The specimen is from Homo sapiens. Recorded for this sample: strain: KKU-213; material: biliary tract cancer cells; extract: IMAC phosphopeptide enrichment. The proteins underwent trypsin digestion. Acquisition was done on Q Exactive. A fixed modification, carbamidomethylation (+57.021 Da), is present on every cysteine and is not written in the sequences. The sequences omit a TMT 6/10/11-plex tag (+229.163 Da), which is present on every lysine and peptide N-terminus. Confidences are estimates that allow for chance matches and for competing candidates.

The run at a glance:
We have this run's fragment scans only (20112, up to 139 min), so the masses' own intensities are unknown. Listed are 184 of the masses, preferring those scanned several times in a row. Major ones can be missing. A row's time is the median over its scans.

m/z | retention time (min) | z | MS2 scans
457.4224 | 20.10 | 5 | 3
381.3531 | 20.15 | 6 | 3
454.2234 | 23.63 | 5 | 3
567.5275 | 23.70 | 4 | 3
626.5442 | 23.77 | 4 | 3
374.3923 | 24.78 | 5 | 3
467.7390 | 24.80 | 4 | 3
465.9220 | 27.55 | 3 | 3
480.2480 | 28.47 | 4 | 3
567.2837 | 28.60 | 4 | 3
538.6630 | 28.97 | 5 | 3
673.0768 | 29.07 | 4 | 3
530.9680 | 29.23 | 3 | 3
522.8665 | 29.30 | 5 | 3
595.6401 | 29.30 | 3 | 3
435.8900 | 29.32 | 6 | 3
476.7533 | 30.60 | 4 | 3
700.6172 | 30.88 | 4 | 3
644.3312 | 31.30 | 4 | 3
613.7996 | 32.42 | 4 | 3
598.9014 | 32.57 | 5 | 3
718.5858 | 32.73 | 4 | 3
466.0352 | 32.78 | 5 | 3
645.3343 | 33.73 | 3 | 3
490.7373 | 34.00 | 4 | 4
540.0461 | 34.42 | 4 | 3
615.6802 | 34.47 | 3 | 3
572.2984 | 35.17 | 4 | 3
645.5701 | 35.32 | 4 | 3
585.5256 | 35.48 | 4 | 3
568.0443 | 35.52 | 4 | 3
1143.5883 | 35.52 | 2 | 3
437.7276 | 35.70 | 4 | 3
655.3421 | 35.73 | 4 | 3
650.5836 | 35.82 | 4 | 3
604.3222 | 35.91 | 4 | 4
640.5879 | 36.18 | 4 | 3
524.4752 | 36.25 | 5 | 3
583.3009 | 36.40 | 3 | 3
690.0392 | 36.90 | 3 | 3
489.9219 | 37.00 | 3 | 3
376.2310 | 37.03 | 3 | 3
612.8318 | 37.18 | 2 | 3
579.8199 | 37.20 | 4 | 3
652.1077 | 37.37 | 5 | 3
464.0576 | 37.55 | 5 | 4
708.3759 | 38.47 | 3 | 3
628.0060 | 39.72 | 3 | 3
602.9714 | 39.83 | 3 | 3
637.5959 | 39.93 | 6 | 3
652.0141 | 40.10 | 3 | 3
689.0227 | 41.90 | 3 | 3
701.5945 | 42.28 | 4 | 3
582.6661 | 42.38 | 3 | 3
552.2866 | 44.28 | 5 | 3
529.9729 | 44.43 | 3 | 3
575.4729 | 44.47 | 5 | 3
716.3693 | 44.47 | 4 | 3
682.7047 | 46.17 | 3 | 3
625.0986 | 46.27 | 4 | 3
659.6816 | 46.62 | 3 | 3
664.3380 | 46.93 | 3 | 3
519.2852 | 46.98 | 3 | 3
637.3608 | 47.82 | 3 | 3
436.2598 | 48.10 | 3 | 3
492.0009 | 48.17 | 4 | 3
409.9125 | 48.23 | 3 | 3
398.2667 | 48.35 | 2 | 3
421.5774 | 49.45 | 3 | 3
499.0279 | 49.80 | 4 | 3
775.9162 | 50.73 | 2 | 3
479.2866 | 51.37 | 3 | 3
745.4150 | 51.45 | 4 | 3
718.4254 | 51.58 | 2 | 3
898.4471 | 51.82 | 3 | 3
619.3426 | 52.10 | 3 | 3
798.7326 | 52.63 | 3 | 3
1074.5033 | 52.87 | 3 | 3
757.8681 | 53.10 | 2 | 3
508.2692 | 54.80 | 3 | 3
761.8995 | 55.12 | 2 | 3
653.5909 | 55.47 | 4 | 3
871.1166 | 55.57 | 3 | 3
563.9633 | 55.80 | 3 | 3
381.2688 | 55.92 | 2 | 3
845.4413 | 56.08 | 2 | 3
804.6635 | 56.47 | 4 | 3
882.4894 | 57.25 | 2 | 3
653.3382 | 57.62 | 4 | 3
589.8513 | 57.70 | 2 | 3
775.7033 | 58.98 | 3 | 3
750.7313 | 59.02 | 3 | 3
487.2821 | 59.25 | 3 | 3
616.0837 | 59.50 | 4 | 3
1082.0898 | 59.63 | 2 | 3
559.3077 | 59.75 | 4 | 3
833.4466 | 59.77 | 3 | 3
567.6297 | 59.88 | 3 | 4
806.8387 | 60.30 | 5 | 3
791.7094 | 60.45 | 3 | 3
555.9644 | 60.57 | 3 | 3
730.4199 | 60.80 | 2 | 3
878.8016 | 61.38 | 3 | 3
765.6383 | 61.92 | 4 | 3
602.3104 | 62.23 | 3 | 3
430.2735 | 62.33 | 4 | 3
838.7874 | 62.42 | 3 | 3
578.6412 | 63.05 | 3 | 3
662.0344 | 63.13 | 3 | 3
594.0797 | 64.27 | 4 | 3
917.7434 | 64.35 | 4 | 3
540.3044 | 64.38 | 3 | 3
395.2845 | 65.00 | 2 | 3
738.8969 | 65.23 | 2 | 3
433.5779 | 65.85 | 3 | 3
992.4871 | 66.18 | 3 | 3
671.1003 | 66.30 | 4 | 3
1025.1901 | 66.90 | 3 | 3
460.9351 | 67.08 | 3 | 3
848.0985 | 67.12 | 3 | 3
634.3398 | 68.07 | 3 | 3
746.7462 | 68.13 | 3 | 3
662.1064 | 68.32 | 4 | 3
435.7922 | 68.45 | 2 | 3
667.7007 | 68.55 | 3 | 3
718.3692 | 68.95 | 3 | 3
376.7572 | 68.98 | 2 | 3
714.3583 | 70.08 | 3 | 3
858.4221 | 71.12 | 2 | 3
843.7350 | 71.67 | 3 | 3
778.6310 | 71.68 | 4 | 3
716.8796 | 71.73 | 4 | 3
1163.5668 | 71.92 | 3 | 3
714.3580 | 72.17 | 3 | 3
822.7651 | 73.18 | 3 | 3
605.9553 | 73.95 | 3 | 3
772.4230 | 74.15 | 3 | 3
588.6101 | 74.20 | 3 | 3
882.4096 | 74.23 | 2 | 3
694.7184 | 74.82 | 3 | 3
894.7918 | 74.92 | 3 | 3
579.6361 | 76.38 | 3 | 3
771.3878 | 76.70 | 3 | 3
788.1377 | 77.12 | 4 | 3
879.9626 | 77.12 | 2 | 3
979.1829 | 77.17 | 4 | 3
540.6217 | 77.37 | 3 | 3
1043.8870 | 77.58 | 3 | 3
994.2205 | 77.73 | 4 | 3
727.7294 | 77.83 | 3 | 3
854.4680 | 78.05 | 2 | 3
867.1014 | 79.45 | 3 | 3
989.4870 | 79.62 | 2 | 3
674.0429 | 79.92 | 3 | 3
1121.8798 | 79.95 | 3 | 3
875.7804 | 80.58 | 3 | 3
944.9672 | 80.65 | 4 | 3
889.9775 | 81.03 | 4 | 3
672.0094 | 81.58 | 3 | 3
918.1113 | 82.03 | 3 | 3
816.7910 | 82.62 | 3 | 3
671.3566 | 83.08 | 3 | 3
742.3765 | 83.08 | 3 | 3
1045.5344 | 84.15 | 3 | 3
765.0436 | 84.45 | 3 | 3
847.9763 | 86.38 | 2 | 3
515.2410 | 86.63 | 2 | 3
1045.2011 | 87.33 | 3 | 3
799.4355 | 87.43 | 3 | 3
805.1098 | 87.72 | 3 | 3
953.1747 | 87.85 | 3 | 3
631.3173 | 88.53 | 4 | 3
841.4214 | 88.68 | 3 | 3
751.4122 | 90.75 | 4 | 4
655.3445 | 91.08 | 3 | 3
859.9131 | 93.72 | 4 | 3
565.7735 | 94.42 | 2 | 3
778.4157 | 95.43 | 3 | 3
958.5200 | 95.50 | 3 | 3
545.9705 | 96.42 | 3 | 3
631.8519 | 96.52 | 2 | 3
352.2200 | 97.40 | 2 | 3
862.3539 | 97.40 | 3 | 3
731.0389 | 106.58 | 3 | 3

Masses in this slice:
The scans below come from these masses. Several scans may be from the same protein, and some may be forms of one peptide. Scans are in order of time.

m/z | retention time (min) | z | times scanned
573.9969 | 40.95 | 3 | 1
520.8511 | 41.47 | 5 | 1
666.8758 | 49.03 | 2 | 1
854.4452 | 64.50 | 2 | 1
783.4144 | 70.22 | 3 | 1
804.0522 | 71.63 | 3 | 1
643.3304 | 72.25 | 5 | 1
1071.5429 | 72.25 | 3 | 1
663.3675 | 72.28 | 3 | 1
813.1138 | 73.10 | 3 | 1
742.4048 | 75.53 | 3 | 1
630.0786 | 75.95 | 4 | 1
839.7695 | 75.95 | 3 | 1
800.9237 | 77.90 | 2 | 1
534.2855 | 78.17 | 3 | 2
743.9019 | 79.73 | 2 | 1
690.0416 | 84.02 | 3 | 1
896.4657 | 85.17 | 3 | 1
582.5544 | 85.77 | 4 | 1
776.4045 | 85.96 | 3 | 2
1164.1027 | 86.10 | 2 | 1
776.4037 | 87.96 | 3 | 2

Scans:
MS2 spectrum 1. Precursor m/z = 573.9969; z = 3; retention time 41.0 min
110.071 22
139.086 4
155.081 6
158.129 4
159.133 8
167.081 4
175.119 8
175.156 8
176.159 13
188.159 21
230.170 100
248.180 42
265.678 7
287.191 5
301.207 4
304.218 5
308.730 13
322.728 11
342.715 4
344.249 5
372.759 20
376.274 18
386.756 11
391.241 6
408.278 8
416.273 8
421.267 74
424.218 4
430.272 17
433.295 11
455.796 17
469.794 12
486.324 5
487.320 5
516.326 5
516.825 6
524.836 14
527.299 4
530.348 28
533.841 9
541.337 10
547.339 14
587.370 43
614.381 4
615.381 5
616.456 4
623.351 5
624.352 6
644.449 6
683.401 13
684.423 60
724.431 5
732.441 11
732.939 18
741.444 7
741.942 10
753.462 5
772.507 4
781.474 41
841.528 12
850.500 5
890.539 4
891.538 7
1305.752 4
Peptide matches:
1. GKQS(+79.97)PPGPGK: 99%
From: Zinc finger protein 217 (ZNF217, O75362)
Peak identities:
mz,ion
155.081,internal PG
230.170,whole tag
265.678,y3^2
287.191,b1
322.728,b2^2
342.715,y5^2
376.274,y1
386.756,b3^2
391.241,y6^2
416.273,y2-NH3
421.267,b4-H3PO4^2
433.295,y2
469.794,b5-H3PO4^2
486.324,internal KQ
530.348,y3
541.337,prec-H3PO4^3
587.370,y4
616.456,a2
644.449,b2
684.423,y5
772.507,b3
781.474,y6
841.528,b4-H3PO4
850.500,y7-H3PO4

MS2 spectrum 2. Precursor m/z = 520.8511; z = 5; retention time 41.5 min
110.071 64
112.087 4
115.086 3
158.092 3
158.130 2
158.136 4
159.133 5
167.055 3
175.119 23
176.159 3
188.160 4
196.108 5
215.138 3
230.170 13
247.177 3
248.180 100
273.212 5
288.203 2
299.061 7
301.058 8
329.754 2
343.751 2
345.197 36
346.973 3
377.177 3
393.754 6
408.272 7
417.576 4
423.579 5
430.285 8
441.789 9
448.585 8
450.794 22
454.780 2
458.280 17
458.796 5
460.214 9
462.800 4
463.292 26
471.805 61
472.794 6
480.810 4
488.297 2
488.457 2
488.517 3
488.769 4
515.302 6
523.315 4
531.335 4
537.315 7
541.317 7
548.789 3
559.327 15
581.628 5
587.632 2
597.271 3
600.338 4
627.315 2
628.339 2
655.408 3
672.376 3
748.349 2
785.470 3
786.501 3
Peptide matches: unassigned

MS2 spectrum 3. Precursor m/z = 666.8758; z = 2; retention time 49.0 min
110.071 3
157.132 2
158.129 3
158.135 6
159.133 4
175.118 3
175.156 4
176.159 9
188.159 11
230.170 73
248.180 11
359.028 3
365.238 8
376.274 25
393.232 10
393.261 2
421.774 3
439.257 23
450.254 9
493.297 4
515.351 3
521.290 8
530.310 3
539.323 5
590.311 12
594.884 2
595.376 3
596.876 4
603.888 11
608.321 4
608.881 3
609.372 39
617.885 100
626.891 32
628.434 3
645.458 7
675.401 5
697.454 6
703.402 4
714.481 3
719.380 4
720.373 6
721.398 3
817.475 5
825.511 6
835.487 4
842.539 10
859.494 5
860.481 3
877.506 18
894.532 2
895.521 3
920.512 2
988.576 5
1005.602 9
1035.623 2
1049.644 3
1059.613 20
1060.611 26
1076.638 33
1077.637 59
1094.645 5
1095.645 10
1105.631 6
Peptide matches:
1. YGAS(+79.97)LRK: 99%
From: Large ribosomal subunit protein eL43 (RPL37A, P61513)
Peak identities:
mz,ion
230.170,whole tag
365.238,a1
376.274,y1
393.232,b1
393.261,y5-H3PO4^2
421.774,y6-H3PO4^2
450.254,b2
493.297,a3
515.351,y2-NH3
521.290,b3
590.311,b4-H3PO4
617.885,prec-H3PO4^2
628.434,y3-NH3
645.458,y3
703.402,b5-H3PO4
714.481,y4-H3PO4
842.539,y6-H3PO4
859.494,b6-H3PO4

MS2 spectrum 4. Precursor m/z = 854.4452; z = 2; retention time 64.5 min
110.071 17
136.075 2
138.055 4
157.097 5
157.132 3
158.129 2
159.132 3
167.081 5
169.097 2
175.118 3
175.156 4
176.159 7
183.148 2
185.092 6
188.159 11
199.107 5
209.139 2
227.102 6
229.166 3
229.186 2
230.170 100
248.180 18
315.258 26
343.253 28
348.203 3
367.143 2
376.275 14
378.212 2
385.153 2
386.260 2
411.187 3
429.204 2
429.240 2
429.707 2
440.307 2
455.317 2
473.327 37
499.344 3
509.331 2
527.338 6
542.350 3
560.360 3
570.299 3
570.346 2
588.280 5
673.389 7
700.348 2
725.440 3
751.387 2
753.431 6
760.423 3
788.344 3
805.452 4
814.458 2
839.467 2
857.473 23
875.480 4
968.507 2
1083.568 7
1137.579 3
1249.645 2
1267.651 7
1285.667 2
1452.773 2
Peptide matches:
1. LPSPEPSMS(+79.97)PK: 60%
2. LPSPEPS(+79.97)MSPK: 40%
Too few site-determining ions to place the modification firmly.
From: Centriolar coiled-coil protein of 110 kDa (CCP110, O43303)
Peak identities for the leading candidate:
mz,ion
157.097,internal PS-CO
167.081,internal PS-H2O
185.092,internal PS
199.107,internal PE-CO
227.102,internal PE
230.170,whole tag
315.258,a1
343.253,b1
376.275,y1
411.187,internal PSPE
429.240,y6-H3PO4^2
429.707,y5^2
440.307,b2
455.317,y2-H2O
473.327,y2
499.344,a3
509.331,b3-H2O
527.338,b3
542.350,y3-H3PO4
673.389,y4-H3PO4
725.440,a5
753.431,b5
760.423,y5-H3PO4
805.452,prec-H3PO4^2
857.473,y6-H3PO4
1083.568,y8-H3PO4
1137.579,b9-H3PO4
1267.651,y10-H3PO4

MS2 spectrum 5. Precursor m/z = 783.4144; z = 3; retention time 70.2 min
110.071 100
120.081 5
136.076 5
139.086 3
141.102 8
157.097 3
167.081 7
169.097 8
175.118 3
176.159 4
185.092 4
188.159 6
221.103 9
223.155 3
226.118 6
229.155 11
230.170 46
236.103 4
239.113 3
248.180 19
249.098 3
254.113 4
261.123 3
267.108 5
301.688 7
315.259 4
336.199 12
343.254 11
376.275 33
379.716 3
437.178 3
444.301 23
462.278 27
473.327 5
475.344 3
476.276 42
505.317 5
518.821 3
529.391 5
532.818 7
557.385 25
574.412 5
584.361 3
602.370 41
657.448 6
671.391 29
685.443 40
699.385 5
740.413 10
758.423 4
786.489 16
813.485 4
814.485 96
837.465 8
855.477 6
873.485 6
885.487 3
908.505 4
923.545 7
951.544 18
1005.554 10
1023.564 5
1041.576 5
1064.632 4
Peptide matches:
1. LTIQEHLYPAPSS(+79.97)PEK: 90%
2. LTIQEHLY(+79.97)PAPSSPEK: 5%
Too few site-determining ions to place the modification firmly.
From: Protein FAM171A1 (FAM171A1, Q5VUB5)
Peak identities for the leading candidate:
mz,ion
110.071,imm H
136.076,imm Y
141.102,internal PA-CO
157.097,internal PS-CO
167.081,internal PS-H2O
169.097,internal PA
185.092,internal PS
230.170,whole tag
239.113,internal EH-CO
249.098,internal EH-H2O
261.123,internal YP
267.108,internal EH
301.688,y3^2
315.259,a1
336.199,y4-H3PO4^2
343.254,b1
376.275,y1
379.716,y5-H3PO4^2
444.301,b2
476.276,b6^2
505.317,y2
529.391,a3
532.818,b7^2
557.385,b3
584.361,y3-H2O
602.370,y3
657.448,a4
671.391,y4-H3PO4
685.443,b4
758.423,y5-H3PO4
786.489,a5
814.485,b5
855.477,y6-H3PO4
923.545,a6
951.544,b6
1023.564,y8-H3PO4
1064.632,b7

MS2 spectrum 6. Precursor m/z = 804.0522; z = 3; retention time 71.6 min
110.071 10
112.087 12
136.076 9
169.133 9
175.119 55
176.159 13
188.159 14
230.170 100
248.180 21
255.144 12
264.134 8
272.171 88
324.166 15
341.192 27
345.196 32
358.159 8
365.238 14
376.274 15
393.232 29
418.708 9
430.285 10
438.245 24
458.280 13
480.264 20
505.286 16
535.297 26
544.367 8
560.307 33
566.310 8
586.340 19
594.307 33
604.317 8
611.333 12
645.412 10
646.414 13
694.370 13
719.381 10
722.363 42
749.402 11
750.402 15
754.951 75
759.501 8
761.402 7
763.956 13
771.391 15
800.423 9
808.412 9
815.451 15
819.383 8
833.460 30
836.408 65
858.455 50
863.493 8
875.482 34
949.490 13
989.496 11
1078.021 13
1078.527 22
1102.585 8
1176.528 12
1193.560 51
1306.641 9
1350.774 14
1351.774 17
Peptide matches:
1. YSNQNLEDLMPSRPPS(+79.97)PR: 99%
From: Protocadherin Fat 2 (FAT2, Q9NYQ8)
Peak identities:
mz,ion
112.087,imm R-NH3
136.076,imm Y
175.119,y1
230.170,whole tag
255.144,y2-NH3
272.171,y2
341.192,y3-H3PO4
358.159,internal LED
365.238,a1
393.232,b1
438.245,y4-H3PO4
480.264,b2
535.297,y5-H3PO4
560.307,y10-H3PO4^2
566.310,a3
594.307,b3
694.370,a4
722.363,b4
771.391,prec-H3PO4^3
808.412,a5
819.383,b5-NH3
836.408,b5
875.482,y8-H3PO4
949.490,b6
1078.527,b7
1176.528,b8-NH3
1193.560,b8
1306.641,b9

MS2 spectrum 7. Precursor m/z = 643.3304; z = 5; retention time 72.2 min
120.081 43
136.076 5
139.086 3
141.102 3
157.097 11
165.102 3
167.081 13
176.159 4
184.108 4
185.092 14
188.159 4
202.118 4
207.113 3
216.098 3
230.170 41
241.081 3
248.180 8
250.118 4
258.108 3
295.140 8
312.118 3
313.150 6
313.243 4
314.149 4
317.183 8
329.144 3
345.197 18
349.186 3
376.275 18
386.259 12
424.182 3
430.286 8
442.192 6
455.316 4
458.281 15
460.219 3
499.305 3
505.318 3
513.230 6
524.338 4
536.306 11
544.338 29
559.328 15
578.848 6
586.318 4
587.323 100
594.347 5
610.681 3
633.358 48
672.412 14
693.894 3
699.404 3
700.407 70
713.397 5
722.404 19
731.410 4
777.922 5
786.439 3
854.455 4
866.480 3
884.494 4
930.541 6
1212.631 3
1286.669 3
Peptide matches:
1. DLELPSQEAPSFQGTES(+79.97)PKPCK: 95%
From: Inactive rhomboid protein 2 (RHBDF2, Q6PJF5)
Peak identities:
mz,ion
120.081,imm F
157.097,internal PS-CO
167.081,internal PS-H2O
185.092,internal PS
216.098,internal SQ
230.170,whole tag
258.108,internal QE
295.140,internal PSQ-H2O
313.150,internal PSQ
317.183,y3^2
329.144,internal QEA
345.197,b1
376.275,y1
430.286,a2
442.192,internal PSQE
455.316,internal PK
458.281,b2
460.219,internal PSFQ
513.230,internal PSQEA
536.306,y2
544.338,y5^2
559.328,a3
578.848,y6-H3PO4^2
587.323,b3
633.358,y3
672.412,a4
693.894,y8-H3PO4^2
700.407,b4
722.404,y9-H3PO4^2
786.439,y10-H3PO4^2
866.480,b6-H2O
884.494,b6
1212.631,b9

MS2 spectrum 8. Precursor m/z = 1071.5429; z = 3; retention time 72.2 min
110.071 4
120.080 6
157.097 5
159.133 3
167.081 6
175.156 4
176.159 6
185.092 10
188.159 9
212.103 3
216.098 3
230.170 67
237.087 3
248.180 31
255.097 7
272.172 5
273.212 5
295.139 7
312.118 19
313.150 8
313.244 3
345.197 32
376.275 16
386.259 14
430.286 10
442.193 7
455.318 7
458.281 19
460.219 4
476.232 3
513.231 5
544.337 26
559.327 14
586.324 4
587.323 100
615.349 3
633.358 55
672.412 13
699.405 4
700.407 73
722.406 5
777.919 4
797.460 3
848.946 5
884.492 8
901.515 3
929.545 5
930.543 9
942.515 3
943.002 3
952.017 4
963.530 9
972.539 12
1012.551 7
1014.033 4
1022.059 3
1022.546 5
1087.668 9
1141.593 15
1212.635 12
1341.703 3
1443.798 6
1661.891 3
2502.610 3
The same neutral mass as scan 7, in a different charge state and at about the same time. Shared peaks include that scan's b2, b3, b4, b6, b9, y1, y3 and y5^2.
Peptide matches:
1. DLELPSQEAPSFQGTES(+79.97)PKPCK: 80%
2. DLELPSQEAPSFQGT(+79.97)ESPKPCK: 20%
Too few site-determining ions to place the modification firmly.
From: Inactive rhomboid protein 2 (RHBDF2, Q6PJF5)
Peak identities for the leading candidate:
mz,ion
120.080,imm F
157.097,internal PS-CO
167.081,internal PS-H2O
185.092,internal PS
216.098,internal SQ
230.170,whole tag
295.139,internal PSQ-H2O
313.150,internal PSQ
345.197,b1
376.275,y1
430.286,a2
442.193,internal PSQE
455.318,internal PK
458.281,b2
460.219,internal PSFQ
513.231,internal PSQEA
544.337,y5^2
559.327,a3
587.323,b3
615.349,y3-H2O
633.358,y3
672.412,a4
700.407,b4
722.406,y9-H3PO4^2
797.460,b5
884.492,b6
952.017,y13-H3PO4^2
1012.551,b7
1087.668,y5
1141.593,b8
1212.635,b9
1443.798,y9-H3PO4

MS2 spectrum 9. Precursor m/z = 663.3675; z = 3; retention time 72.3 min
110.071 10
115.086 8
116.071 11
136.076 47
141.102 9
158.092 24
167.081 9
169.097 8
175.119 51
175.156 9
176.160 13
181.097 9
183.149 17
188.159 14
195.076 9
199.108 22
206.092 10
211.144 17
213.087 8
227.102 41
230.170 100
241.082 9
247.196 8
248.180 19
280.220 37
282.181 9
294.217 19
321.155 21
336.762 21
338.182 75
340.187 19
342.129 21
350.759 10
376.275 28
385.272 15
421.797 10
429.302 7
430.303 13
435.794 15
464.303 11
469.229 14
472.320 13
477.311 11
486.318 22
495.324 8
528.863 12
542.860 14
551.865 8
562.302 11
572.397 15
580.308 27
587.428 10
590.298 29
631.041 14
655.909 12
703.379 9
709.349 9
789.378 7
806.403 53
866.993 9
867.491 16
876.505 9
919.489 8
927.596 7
Peptide matches:
1. KLS(+79.97)TTLPEIEYR: 85%
2. KLST(+79.97)TLPEIEYR: 10%
Too few site-determining ions to place the modification firmly.
From: Macoilin (MACO1, Q8N5G2)
Peak identities for the leading candidate:
mz,ion
136.076,imm Y
158.092,y1-NH3
175.119,y1
230.170,whole tag
294.217,b1^2
321.155,y2-NH3
338.182,y2
340.187,internal LPE
350.759,b2^2
385.272,b3-H3PO4^2
435.794,b4-H3PO4^2
469.229,internal PEIE
486.318,b5-H3PO4^2
542.860,b6-H3PO4^2
562.302,y4-H2O
580.308,y4
587.428,b1
655.909,b8-H3PO4^2
709.349,y5
789.378,y6-NH3
806.403,y6
919.489,y7

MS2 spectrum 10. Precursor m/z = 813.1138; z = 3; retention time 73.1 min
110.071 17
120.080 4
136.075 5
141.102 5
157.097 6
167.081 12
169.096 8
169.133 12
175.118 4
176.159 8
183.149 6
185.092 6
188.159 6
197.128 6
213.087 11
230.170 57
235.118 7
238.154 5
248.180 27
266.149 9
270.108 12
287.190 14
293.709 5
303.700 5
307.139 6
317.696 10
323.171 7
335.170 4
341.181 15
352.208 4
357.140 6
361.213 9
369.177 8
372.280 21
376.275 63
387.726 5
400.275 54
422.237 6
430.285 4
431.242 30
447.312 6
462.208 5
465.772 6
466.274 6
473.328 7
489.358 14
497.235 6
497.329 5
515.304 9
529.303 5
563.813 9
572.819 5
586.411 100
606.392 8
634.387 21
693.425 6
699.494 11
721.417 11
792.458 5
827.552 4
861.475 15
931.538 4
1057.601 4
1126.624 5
Peptide matches:
1. GIPHSAS(+79.97)PVSPDGVQIPLK: 98%
From: Inactive rhomboid protein 2 (RHBDF2, Q6PJF5)
Peak identities:
mz,ion
110.071,imm H
157.097,internal GV
167.081,internal SP-H2O
169.133,internal PV-CO
185.092,internal SP
197.128,internal PV
213.087,internal PD
230.170,whole tag
235.118,internal PH
270.108,internal PDG
287.190,b1
293.709,y3^2
317.696,b4^2
352.208,b5-H2O^2
357.140,internal SPDG
361.213,b5^2
369.177,internal PDGV
372.280,a2
376.275,y1
387.726,b6-H2O^2
400.275,b2
431.242,b7-H3PO4^2
489.358,y2
497.235,internal PDGVQ
497.329,b3
529.303,b9-H3PO4^2
572.819,b10-H3PO4^2
586.411,y3
606.392,a4
634.387,b4
693.425,a5
699.494,y4
721.417,b5
792.458,b6
827.552,y5
861.475,b7-H3PO4
1057.601,b9-H3PO4

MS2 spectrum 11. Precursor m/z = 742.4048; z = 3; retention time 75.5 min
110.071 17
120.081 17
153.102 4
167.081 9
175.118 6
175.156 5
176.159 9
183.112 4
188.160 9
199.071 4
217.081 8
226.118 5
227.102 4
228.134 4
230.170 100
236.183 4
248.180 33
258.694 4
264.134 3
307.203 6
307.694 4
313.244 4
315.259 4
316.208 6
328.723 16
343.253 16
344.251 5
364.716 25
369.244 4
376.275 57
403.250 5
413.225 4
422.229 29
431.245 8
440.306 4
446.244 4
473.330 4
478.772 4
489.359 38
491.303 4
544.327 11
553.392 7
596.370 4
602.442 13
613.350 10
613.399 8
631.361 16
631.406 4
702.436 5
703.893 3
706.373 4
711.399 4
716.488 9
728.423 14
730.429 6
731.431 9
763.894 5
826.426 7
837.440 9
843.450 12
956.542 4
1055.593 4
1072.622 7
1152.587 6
Peptide matches:
1. RLNN(+0.98)DLVGS(+79.97)TENLLK: 80%
From: Macoilin (MACO1, Q8N5G2), if the peptide is right
Peak identities:
mz,ion
230.170,whole tag
307.203,b3^2
364.716,b4^2
376.275,y1
413.225,b5-H2O^2
422.229,b5^2
478.772,b6^2
489.359,y2
596.370,b3-NH3
602.442,y3
613.399,b3
706.373,b11-H3PO4^2
711.399,b4-NH3
716.488,y4
728.423,b4
826.426,b5-NH3
843.450,b5
956.542,b6
1055.593,b7
1072.622,y8-H3PO4
1152.587,y8-H2O

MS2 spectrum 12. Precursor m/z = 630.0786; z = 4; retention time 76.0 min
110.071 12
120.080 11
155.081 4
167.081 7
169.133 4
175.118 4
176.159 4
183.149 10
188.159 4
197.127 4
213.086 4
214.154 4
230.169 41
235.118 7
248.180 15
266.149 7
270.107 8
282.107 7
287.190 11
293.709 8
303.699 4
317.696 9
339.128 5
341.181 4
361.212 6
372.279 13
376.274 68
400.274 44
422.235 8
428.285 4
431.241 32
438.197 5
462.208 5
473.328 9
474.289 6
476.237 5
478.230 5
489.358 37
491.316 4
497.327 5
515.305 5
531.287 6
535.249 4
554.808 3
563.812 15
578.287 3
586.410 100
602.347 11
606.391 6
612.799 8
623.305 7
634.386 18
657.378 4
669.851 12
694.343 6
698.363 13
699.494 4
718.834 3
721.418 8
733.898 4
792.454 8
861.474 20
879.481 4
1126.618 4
Relative to scan 10, the neutral mass is about 79.97 Da heavier. The peaks in common include scan 10's b5, b5^2, b6, y1, y2, y3, y3^2 and y4.
Peptide matches:
1. GIPHSAS(+79.97)PVS(+79.97)PDGVQIPLK: 99%
From: Inactive rhomboid protein 2 (RHBDF2, Q6PJF5)
Peak identities:
mz,ion
110.071,imm H
169.133,internal PV-CO
197.127,internal PV
213.086,internal PD
230.169,whole tag
235.118,internal PH
270.107,internal PDG
287.190,b1
293.709,y3^2
317.696,b4^2
361.212,b5^2
372.279,a2
376.274,y1
400.274,b2
431.241,b7-H3PO4^2
489.358,y2
497.327,b3
578.287,b9^2
586.410,y3
606.391,a4
612.799,b10-H3PO4^2
634.386,b4
699.494,y4
718.834,b12-H3PO4^2
721.418,b5
792.454,b6
861.474,b7-H3PO4

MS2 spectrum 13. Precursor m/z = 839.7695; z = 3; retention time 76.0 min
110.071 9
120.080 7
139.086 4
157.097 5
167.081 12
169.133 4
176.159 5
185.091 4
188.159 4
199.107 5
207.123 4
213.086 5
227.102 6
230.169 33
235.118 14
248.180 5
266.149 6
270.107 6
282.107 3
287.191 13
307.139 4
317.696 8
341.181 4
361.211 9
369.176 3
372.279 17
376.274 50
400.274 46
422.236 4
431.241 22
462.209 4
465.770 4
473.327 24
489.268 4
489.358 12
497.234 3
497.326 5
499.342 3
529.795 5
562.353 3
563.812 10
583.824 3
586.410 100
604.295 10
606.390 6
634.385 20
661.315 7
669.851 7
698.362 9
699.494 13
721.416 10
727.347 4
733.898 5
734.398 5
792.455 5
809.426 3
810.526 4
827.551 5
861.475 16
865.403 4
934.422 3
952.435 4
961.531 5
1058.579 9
Same neutral mass as scan 12, at another charge and at about the same time. Recurring here: that scan's b4^2, b5, b5^2, b6, y1, y2, y3 and y4.
Peptide matches:
1. GIPHSAS(+79.97)PVS(+79.97)PDGVQIPLK: 99%
From: Inactive rhomboid protein 2 (RHBDF2, Q6PJF5)
Peak identities:
mz,ion
110.071,imm H
157.097,internal GV
185.091,internal PD-CO
207.123,internal PH-CO
213.086,internal PD
230.169,whole tag
235.118,internal PH
270.107,internal PDG
287.191,b1
317.696,b4^2
361.211,b5^2
369.176,internal PDGV
372.279,a2
376.274,y1
400.274,b2
431.241,b7-H3PO4^2
489.358,y2
497.234,internal PDGVQ
497.326,b3
586.410,y3
606.390,a4
634.385,b4
699.494,y4
721.416,b5
792.455,b6
810.526,y5-NH3
827.551,y5
861.475,b7-H3PO4

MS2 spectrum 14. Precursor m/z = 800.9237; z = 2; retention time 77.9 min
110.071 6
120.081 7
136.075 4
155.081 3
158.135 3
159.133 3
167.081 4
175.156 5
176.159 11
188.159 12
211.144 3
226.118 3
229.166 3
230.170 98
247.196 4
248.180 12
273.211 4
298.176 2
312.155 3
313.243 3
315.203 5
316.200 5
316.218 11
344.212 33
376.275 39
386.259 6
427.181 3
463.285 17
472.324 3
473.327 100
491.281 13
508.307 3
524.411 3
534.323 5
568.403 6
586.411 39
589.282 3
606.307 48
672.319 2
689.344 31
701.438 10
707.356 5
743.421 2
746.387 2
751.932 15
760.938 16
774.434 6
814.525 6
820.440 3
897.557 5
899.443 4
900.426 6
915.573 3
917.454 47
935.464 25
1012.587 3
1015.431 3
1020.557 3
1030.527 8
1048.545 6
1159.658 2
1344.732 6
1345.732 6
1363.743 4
Peptide matches:
1. NFDT(+79.97)LDLPK: 99%
From: Splicing regulator ARVCF (ARVCF, O00192)
Peak identities:
mz,ion
120.081,imm F
211.144,internal LP
230.170,whole tag
316.218,a1
344.212,b1
376.275,y1
463.285,a2
473.327,y2
491.281,b2
568.403,y3-H2O
586.411,y3
589.282,b3-NH3
606.307,b3
689.344,b4-H3PO4
701.438,y4
751.932,prec-H3PO4^2
814.525,y5
897.557,y6-H3PO4
917.454,b6-H3PO4
1012.587,y7-H3PO4
1015.431,b6
1159.658,y8-H3PO4

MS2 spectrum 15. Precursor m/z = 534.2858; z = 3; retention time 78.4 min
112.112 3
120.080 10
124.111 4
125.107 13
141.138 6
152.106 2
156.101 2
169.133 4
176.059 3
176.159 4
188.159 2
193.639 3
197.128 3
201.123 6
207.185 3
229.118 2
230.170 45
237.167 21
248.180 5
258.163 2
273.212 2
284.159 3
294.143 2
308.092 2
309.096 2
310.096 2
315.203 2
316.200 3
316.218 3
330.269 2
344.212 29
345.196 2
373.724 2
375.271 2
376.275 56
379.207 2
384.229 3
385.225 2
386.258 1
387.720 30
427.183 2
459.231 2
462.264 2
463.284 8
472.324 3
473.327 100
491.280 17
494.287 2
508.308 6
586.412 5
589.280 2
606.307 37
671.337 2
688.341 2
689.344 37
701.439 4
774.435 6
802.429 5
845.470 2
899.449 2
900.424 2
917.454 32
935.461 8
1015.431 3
Same neutral mass as scan 14, at another charge. The peaks in common include scan 14's b1, b2, b3, b6, y1, y2, y3 and y4.
Peptide matches:
1. NFDT(+79.97)LDLPK: 99%
From: Splicing regulator ARVCF (ARVCF, O00192)
Peak identities:
mz,ion
120.080,imm F
201.123,internal LD-CO
229.118,internal LD
230.170,whole tag
237.167,y2^2
316.218,a1
344.212,b1
376.275,y1
463.284,a2
473.327,y2
491.280,b2
586.412,y3
589.280,b3-NH3
606.307,b3
689.344,b4-H3PO4
701.439,y4
802.429,b5-H3PO4
917.454,b6-H3PO4
1015.431,b6

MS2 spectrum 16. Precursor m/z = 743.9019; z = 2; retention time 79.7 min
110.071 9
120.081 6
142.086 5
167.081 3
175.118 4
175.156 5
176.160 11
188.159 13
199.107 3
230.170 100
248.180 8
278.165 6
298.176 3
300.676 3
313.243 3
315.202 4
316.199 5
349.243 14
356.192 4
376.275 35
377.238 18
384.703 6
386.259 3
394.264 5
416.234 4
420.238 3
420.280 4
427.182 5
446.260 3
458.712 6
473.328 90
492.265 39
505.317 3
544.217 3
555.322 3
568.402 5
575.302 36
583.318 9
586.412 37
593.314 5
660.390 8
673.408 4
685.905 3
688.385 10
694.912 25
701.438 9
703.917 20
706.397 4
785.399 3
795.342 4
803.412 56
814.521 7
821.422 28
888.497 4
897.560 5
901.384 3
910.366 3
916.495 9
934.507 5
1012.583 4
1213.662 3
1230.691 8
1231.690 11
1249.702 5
Compared with scan 14, this peptide measures about 114.04 Da lighter. The peaks in common include scan 14's y1, y2, y3, y4 and y5. Moved by the same mass: scan 14's b2 to 377.238 (b1 here), b3 to 492.265 (b2 here), b6 to 901.384 (b5 here).
Peptide matches:
1. FDT(+79.97)LDLPK: 99%
From: Splicing regulator ARVCF (ARVCF, O00192)
Peak identities:
mz,ion
120.081,imm F
230.170,whole tag
349.243,a1
376.275,y1
377.238,b1
473.328,y2
492.265,b2
568.402,y3-H2O
575.302,b3-H3PO4
586.412,y3
688.385,b4-H3PO4
694.912,prec-H3PO4^2
701.438,y4
803.412,b5-H3PO4
814.521,y5
897.560,y6-H3PO4
901.384,b5
916.495,b6-H3PO4
1012.583,y7-H3PO4

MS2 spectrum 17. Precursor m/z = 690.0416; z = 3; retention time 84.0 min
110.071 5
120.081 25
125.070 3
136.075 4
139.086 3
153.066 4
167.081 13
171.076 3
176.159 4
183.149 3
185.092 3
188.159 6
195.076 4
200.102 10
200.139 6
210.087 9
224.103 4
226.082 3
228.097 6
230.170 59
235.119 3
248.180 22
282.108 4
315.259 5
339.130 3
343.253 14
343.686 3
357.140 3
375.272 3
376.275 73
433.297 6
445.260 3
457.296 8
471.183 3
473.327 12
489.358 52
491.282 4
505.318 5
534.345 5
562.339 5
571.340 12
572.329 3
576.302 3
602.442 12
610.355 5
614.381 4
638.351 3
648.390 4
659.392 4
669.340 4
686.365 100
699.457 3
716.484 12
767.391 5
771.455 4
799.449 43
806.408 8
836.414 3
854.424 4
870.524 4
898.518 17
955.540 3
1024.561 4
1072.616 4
Peptide matches:
1. LNNDLVGS(+79.97)TENLLK: 60%
2. LNNDLVGST(+79.97)ENLLK: 35%
Too few site-determining ions to place the modification firmly.
From: Macoilin (MACO1, Q8N5G2)
Peak identities for the leading candidate:
mz,ion
230.170,whole tag
315.259,a1
343.253,b1
376.275,y1
457.296,b2
489.358,y2
571.340,b3
602.442,y3
669.340,b4-NH3
686.365,b4
699.457,y4-NH3
716.484,y4
771.455,a5
799.449,b5
806.408,y12^2
854.424,y13-H2O^2
870.524,a6
898.518,b6
955.540,b7
1024.561,b8-H3PO4
1072.616,y8-H3PO4

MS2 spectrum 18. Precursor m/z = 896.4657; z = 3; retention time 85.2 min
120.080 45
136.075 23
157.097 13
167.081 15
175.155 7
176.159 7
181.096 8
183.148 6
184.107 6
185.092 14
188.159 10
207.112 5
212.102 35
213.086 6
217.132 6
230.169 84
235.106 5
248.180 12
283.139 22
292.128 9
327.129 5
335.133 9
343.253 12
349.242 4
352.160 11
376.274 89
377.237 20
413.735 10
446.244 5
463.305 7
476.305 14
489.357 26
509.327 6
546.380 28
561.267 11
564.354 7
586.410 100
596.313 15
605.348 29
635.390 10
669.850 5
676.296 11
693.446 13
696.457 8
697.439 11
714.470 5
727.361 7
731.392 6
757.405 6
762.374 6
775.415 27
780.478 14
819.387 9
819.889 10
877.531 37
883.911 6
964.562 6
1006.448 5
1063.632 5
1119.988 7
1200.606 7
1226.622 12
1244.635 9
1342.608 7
Peptide matches:
1. FVETS(+79.97)PSGLDPNASVYQPLK: 70%
2. FVET(+79.97)SPSGLDPNASVYQPLK: 20%
3. FVETSPS(+79.97)GLDPNASVYQPLK: 5%
Too few site-determining ions to place the modification firmly.
From: Macoilin (MACO1, Q8N5G2)
Peak identities for the leading candidate:
mz,ion
120.080,imm F
136.075,imm Y
157.097,internal PS-CO
167.081,internal PS-H2O
184.107,internal PN-CO
185.092,internal PS
212.102,internal PN
213.086,internal DP
230.169,whole tag
283.139,internal PNA
292.128,internal YQ
327.129,internal DPN
349.242,a1
376.274,y1
377.237,b1
476.305,b2
489.357,y2
586.410,y3
605.348,b3
696.457,y4-H2O
697.439,y4-NH3
714.470,y4
775.415,b5-H3PO4
877.531,y5
1063.632,y7
1244.635,b10-H3PO4
1342.608,b10

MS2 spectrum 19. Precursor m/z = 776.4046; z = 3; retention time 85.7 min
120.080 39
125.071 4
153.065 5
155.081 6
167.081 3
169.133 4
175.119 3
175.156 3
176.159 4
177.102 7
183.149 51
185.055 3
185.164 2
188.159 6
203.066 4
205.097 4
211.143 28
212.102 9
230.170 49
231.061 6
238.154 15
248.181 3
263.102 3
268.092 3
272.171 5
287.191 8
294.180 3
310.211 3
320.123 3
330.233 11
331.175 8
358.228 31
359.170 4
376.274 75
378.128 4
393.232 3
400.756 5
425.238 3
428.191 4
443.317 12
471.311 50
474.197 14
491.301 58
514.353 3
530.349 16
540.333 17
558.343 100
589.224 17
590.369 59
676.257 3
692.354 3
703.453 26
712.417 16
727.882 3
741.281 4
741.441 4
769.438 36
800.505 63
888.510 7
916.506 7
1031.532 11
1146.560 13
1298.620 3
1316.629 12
Peptide matches:
1. GALSPGGFDDS(+79.97)TLPLVDK: 60%
2. GALSPGGFDDST(+79.97)LPLVDK: 35%
Too few site-determining ions to place the modification firmly.
From: Splicing regulator ARVCF (ARVCF, O00192)
Peak identities for the leading candidate:
mz,ion
120.080,imm F
155.081,internal PG
177.102,internal GF-CO
183.149,internal LP-CO
203.066,internal DD-CO
205.097,internal GF
211.143,internal LP
212.102,internal PGG
230.170,whole tag
231.061,internal DD
263.102,internal FD
287.191,b1
310.211,internal PLV
320.123,internal GFD
330.233,a2
358.228,b2
359.170,internal PGGF
376.274,y1
378.128,internal FDD
400.756,y5^2
425.238,internal PLVD
443.317,a3
471.311,b3
474.197,internal PGGFD
491.301,y2
530.349,a4
540.333,b4-H2O
558.343,b4
589.224,internal PGGFDD
590.369,y3
703.453,y4
712.417,b6
741.441,a7
769.438,b7
800.505,y5
888.510,a8
916.506,b8
1031.532,b9
1146.560,b10
1316.629,b12-H3PO4

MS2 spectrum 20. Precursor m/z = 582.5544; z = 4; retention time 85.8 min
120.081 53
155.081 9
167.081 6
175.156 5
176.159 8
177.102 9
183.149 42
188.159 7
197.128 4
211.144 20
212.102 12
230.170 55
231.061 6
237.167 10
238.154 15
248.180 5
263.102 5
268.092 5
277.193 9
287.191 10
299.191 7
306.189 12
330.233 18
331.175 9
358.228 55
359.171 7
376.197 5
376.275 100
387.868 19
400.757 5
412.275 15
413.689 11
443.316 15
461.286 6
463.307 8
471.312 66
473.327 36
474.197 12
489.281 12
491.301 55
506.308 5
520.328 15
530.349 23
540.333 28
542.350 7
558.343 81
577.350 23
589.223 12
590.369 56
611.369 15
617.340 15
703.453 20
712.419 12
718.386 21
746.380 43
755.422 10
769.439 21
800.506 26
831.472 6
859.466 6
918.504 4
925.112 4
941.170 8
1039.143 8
Peptide matches:
1. GALSPGGFDDS(+79.97)TLPLVDK: 65%
2. GALSPGGFDDST(+79.97)LPLVDK: 35%
Too few site-determining ions to place the modification firmly.
From: Splicing regulator ARVCF (ARVCF, O00192)
Peak identities for the leading candidate:
mz,ion
120.081,imm F
155.081,internal PG
183.149,internal LP-CO
211.144,internal LP
212.102,internal PGG
230.170,whole tag
231.061,internal DD
263.102,internal FD
287.191,b1
330.233,a2
358.228,b2
359.171,internal PGGF
376.275,y1
400.757,y5^2
443.316,a3
471.312,b3
474.197,internal PGGFD
491.301,y2
530.349,a4
540.333,b4-H2O
558.343,b4
589.223,internal PGGFDD
590.369,y3
703.453,y4
712.419,b6
769.439,b7
800.506,y5

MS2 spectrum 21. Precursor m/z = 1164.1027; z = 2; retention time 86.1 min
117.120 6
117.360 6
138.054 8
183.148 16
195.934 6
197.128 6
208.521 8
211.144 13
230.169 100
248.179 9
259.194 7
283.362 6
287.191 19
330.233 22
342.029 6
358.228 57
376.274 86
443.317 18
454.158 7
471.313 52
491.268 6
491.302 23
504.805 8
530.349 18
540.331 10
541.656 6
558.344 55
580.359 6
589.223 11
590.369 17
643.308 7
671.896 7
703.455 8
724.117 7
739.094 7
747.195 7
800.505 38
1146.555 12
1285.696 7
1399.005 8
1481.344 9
Peptide matches:
1. GALSPGGFDDS(+79.97)TLPLVDK: 60%
2. GALSPGGFDDST(+79.97)LPLVDK: 35%
Too few site-determining ions to place the modification firmly.
From: Splicing regulator ARVCF (ARVCF, O00192)
Peak identities for the leading candidate:
mz,ion
183.148,internal LP-CO
211.144,internal LP
230.169,whole tag
259.194,a1
287.191,b1
330.233,a2
358.228,b2
376.274,y1
443.317,a3
471.313,b3
491.302,y2
530.349,a4
540.331,b4-H2O
558.344,b4
589.223,internal PGGFDD
590.369,y3
703.455,y4
800.505,y5
1146.555,b10

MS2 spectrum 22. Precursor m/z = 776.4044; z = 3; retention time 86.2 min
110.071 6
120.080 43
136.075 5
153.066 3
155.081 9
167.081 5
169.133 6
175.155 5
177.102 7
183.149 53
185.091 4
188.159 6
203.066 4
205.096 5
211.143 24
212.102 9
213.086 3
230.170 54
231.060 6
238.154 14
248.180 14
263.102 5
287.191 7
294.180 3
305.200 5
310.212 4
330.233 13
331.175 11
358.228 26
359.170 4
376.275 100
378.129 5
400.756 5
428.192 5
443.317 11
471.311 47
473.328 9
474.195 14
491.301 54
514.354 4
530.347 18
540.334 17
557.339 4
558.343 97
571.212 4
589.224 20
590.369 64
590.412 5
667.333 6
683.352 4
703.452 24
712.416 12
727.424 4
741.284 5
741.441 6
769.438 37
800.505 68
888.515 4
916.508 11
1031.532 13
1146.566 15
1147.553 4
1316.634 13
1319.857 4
Peptide matches:
1. GALSPGGFDDS(+79.97)TLPLVDK: 60%
2. GALSPGGFDDST(+79.97)LPLVDK: 40%
Too few site-determining ions to place the modification firmly.
From: Splicing regulator ARVCF (ARVCF, O00192)
Peak identities for the leading candidate:
mz,ion
120.080,imm F
155.081,internal PG
167.081,internal SP-H2O
177.102,internal GF-CO
183.149,internal LP-CO
185.091,internal SP
203.066,internal DD-CO
205.096,internal GF
211.143,internal LP
212.102,internal PGG
230.170,whole tag
231.060,internal DD
263.102,internal FD
287.191,b1
310.212,internal PLV
330.233,a2
358.228,b2
359.170,internal PGGF
376.275,y1
378.129,internal FDD
400.756,y5^2
443.317,a3
471.311,b3
474.195,internal PGGFD
491.301,y2
530.347,a4
540.334,b4-H2O
558.343,b4
589.224,internal PGGFDD
590.369,y3
703.452,y4
712.416,b6
741.441,a7
769.438,b7
800.505,y5
888.515,a8
916.508,b8
1031.532,b9
1146.566,b10
1316.634,b12-H3PO4

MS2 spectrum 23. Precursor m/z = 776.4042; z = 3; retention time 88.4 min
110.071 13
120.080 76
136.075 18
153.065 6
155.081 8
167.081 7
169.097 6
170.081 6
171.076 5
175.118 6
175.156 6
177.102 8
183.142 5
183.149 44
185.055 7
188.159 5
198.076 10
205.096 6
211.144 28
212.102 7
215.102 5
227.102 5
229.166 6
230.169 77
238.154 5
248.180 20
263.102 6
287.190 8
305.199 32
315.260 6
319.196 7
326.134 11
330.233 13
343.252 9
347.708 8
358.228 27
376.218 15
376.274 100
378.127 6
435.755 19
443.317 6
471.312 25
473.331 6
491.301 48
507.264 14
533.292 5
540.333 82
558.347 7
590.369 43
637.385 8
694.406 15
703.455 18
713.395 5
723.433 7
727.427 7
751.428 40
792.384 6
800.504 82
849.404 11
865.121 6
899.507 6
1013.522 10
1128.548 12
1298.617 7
Peptide matches:
1. GALS(+79.97)PGGFDDSTLPLVDK: 99%
From: Splicing regulator ARVCF (ARVCF, O00192)
Peak identities:
mz,ion
120.080,imm F
155.081,internal PG
177.102,internal GF-CO
183.149,internal LP-CO
205.096,internal GF
211.144,internal LP
212.102,internal PGG
215.102,internal VD
230.169,whole tag
263.102,internal FD
287.190,b1
330.233,a2
358.228,b2
376.274,y1
378.127,internal FDD
443.317,a3
471.312,b3
491.301,y2
540.333,b4-H3PO4
590.369,y3
637.385,b5-H3PO4
694.406,b6-H3PO4
703.455,y4
751.428,b7-H3PO4
792.384,b6
800.504,y5
849.404,b7
1013.522,b9-H3PO4
1128.548,b10-H3PO4

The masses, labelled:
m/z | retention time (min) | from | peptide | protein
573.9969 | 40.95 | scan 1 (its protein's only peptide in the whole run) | GKQS(+79.97)PPGPGK | ZNF217 (rests on one peptide)
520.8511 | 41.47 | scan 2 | unknown | -
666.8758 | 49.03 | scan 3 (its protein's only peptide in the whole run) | YGAS(+79.97)LRK | RPL37A (rests on one peptide)
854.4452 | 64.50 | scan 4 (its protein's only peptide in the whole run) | LPSPEPSMS(+79.97)PK (site uncertain) | CCP110 (rests on one peptide)
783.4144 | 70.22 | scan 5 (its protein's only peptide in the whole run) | LTIQEHLYPAPSS(+79.97)PEK (site uncertain) | FAM171A1 (rests on one peptide)
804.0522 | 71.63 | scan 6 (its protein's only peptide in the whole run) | YSNQNLEDLMPSRPPS(+79.97)PR | FAT2 (rests on one peptide)
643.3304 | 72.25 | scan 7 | DLELPSQEAPSFQGTES(+79.97)PKPCK | RHBDF2
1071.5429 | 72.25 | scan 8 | DLELPSQEAPSFQGTES(+79.97)PKPCK (site uncertain) | RHBDF2
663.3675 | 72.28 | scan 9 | KLS(+79.97)TTLPEIEYR (site uncertain) | MACO1
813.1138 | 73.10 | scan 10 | GIPHSAS(+79.97)PVSPDGVQIPLK | RHBDF2
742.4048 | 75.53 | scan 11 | RLNN(+0.98)DLVGS(+79.97)TENLLK (uncertain) | MACO1, if the peptide is right
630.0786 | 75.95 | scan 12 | GIPHSAS(+79.97)PVS(+79.97)PDGVQIPLK | RHBDF2
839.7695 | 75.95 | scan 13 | GIPHSAS(+79.97)PVS(+79.97)PDGVQIPLK | RHBDF2
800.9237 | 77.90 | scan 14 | NFDT(+79.97)LDLPK | ARVCF
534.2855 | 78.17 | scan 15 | NFDT(+79.97)LDLPK | ARVCF
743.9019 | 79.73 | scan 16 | FDT(+79.97)LDLPK | ARVCF
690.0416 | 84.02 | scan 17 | LNNDLVGS(+79.97)TENLLK (site uncertain) | MACO1
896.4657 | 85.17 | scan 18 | FVETS(+79.97)PSGLDPNASVYQPLK (site uncertain) | MACO1
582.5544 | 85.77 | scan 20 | GALSPGGFDDS(+79.97)TLPLVDK (site uncertain) | ARVCF
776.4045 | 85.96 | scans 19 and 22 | GALSPGGFDDS(+79.97)TLPLVDK (site uncertain) | ARVCF
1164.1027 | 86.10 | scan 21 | GALSPGGFDDS(+79.97)TLPLVDK (site uncertain) | ARVCF
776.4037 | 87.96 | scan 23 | GALS(+79.97)PGGFDDSTLPLVDK | ARVCF

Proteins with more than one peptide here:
- Scans 7, 8, 10, 12 and 13: 2 peptides of Inactive rhomboid protein 2 (RHBDF2, Q6PJF5). These scans cover residues 161-182 and 319-337 of its 856 residues.
- Scans 9, 17 and 18: 3 peptides of Macoilin (MACO1, Q8N5G2). These scans cover residues 242-253, 298-311 and 644-663 of its 664 residues. Scan 11 may belong here too.
- Scans 14, 15, 16, 19, 20, 21, 22 and 23: 3 peptides of Splicing regulator ARVCF (ARVCF, O00192). These scans cover residues 639-647 and 861-878 of its 962 residues.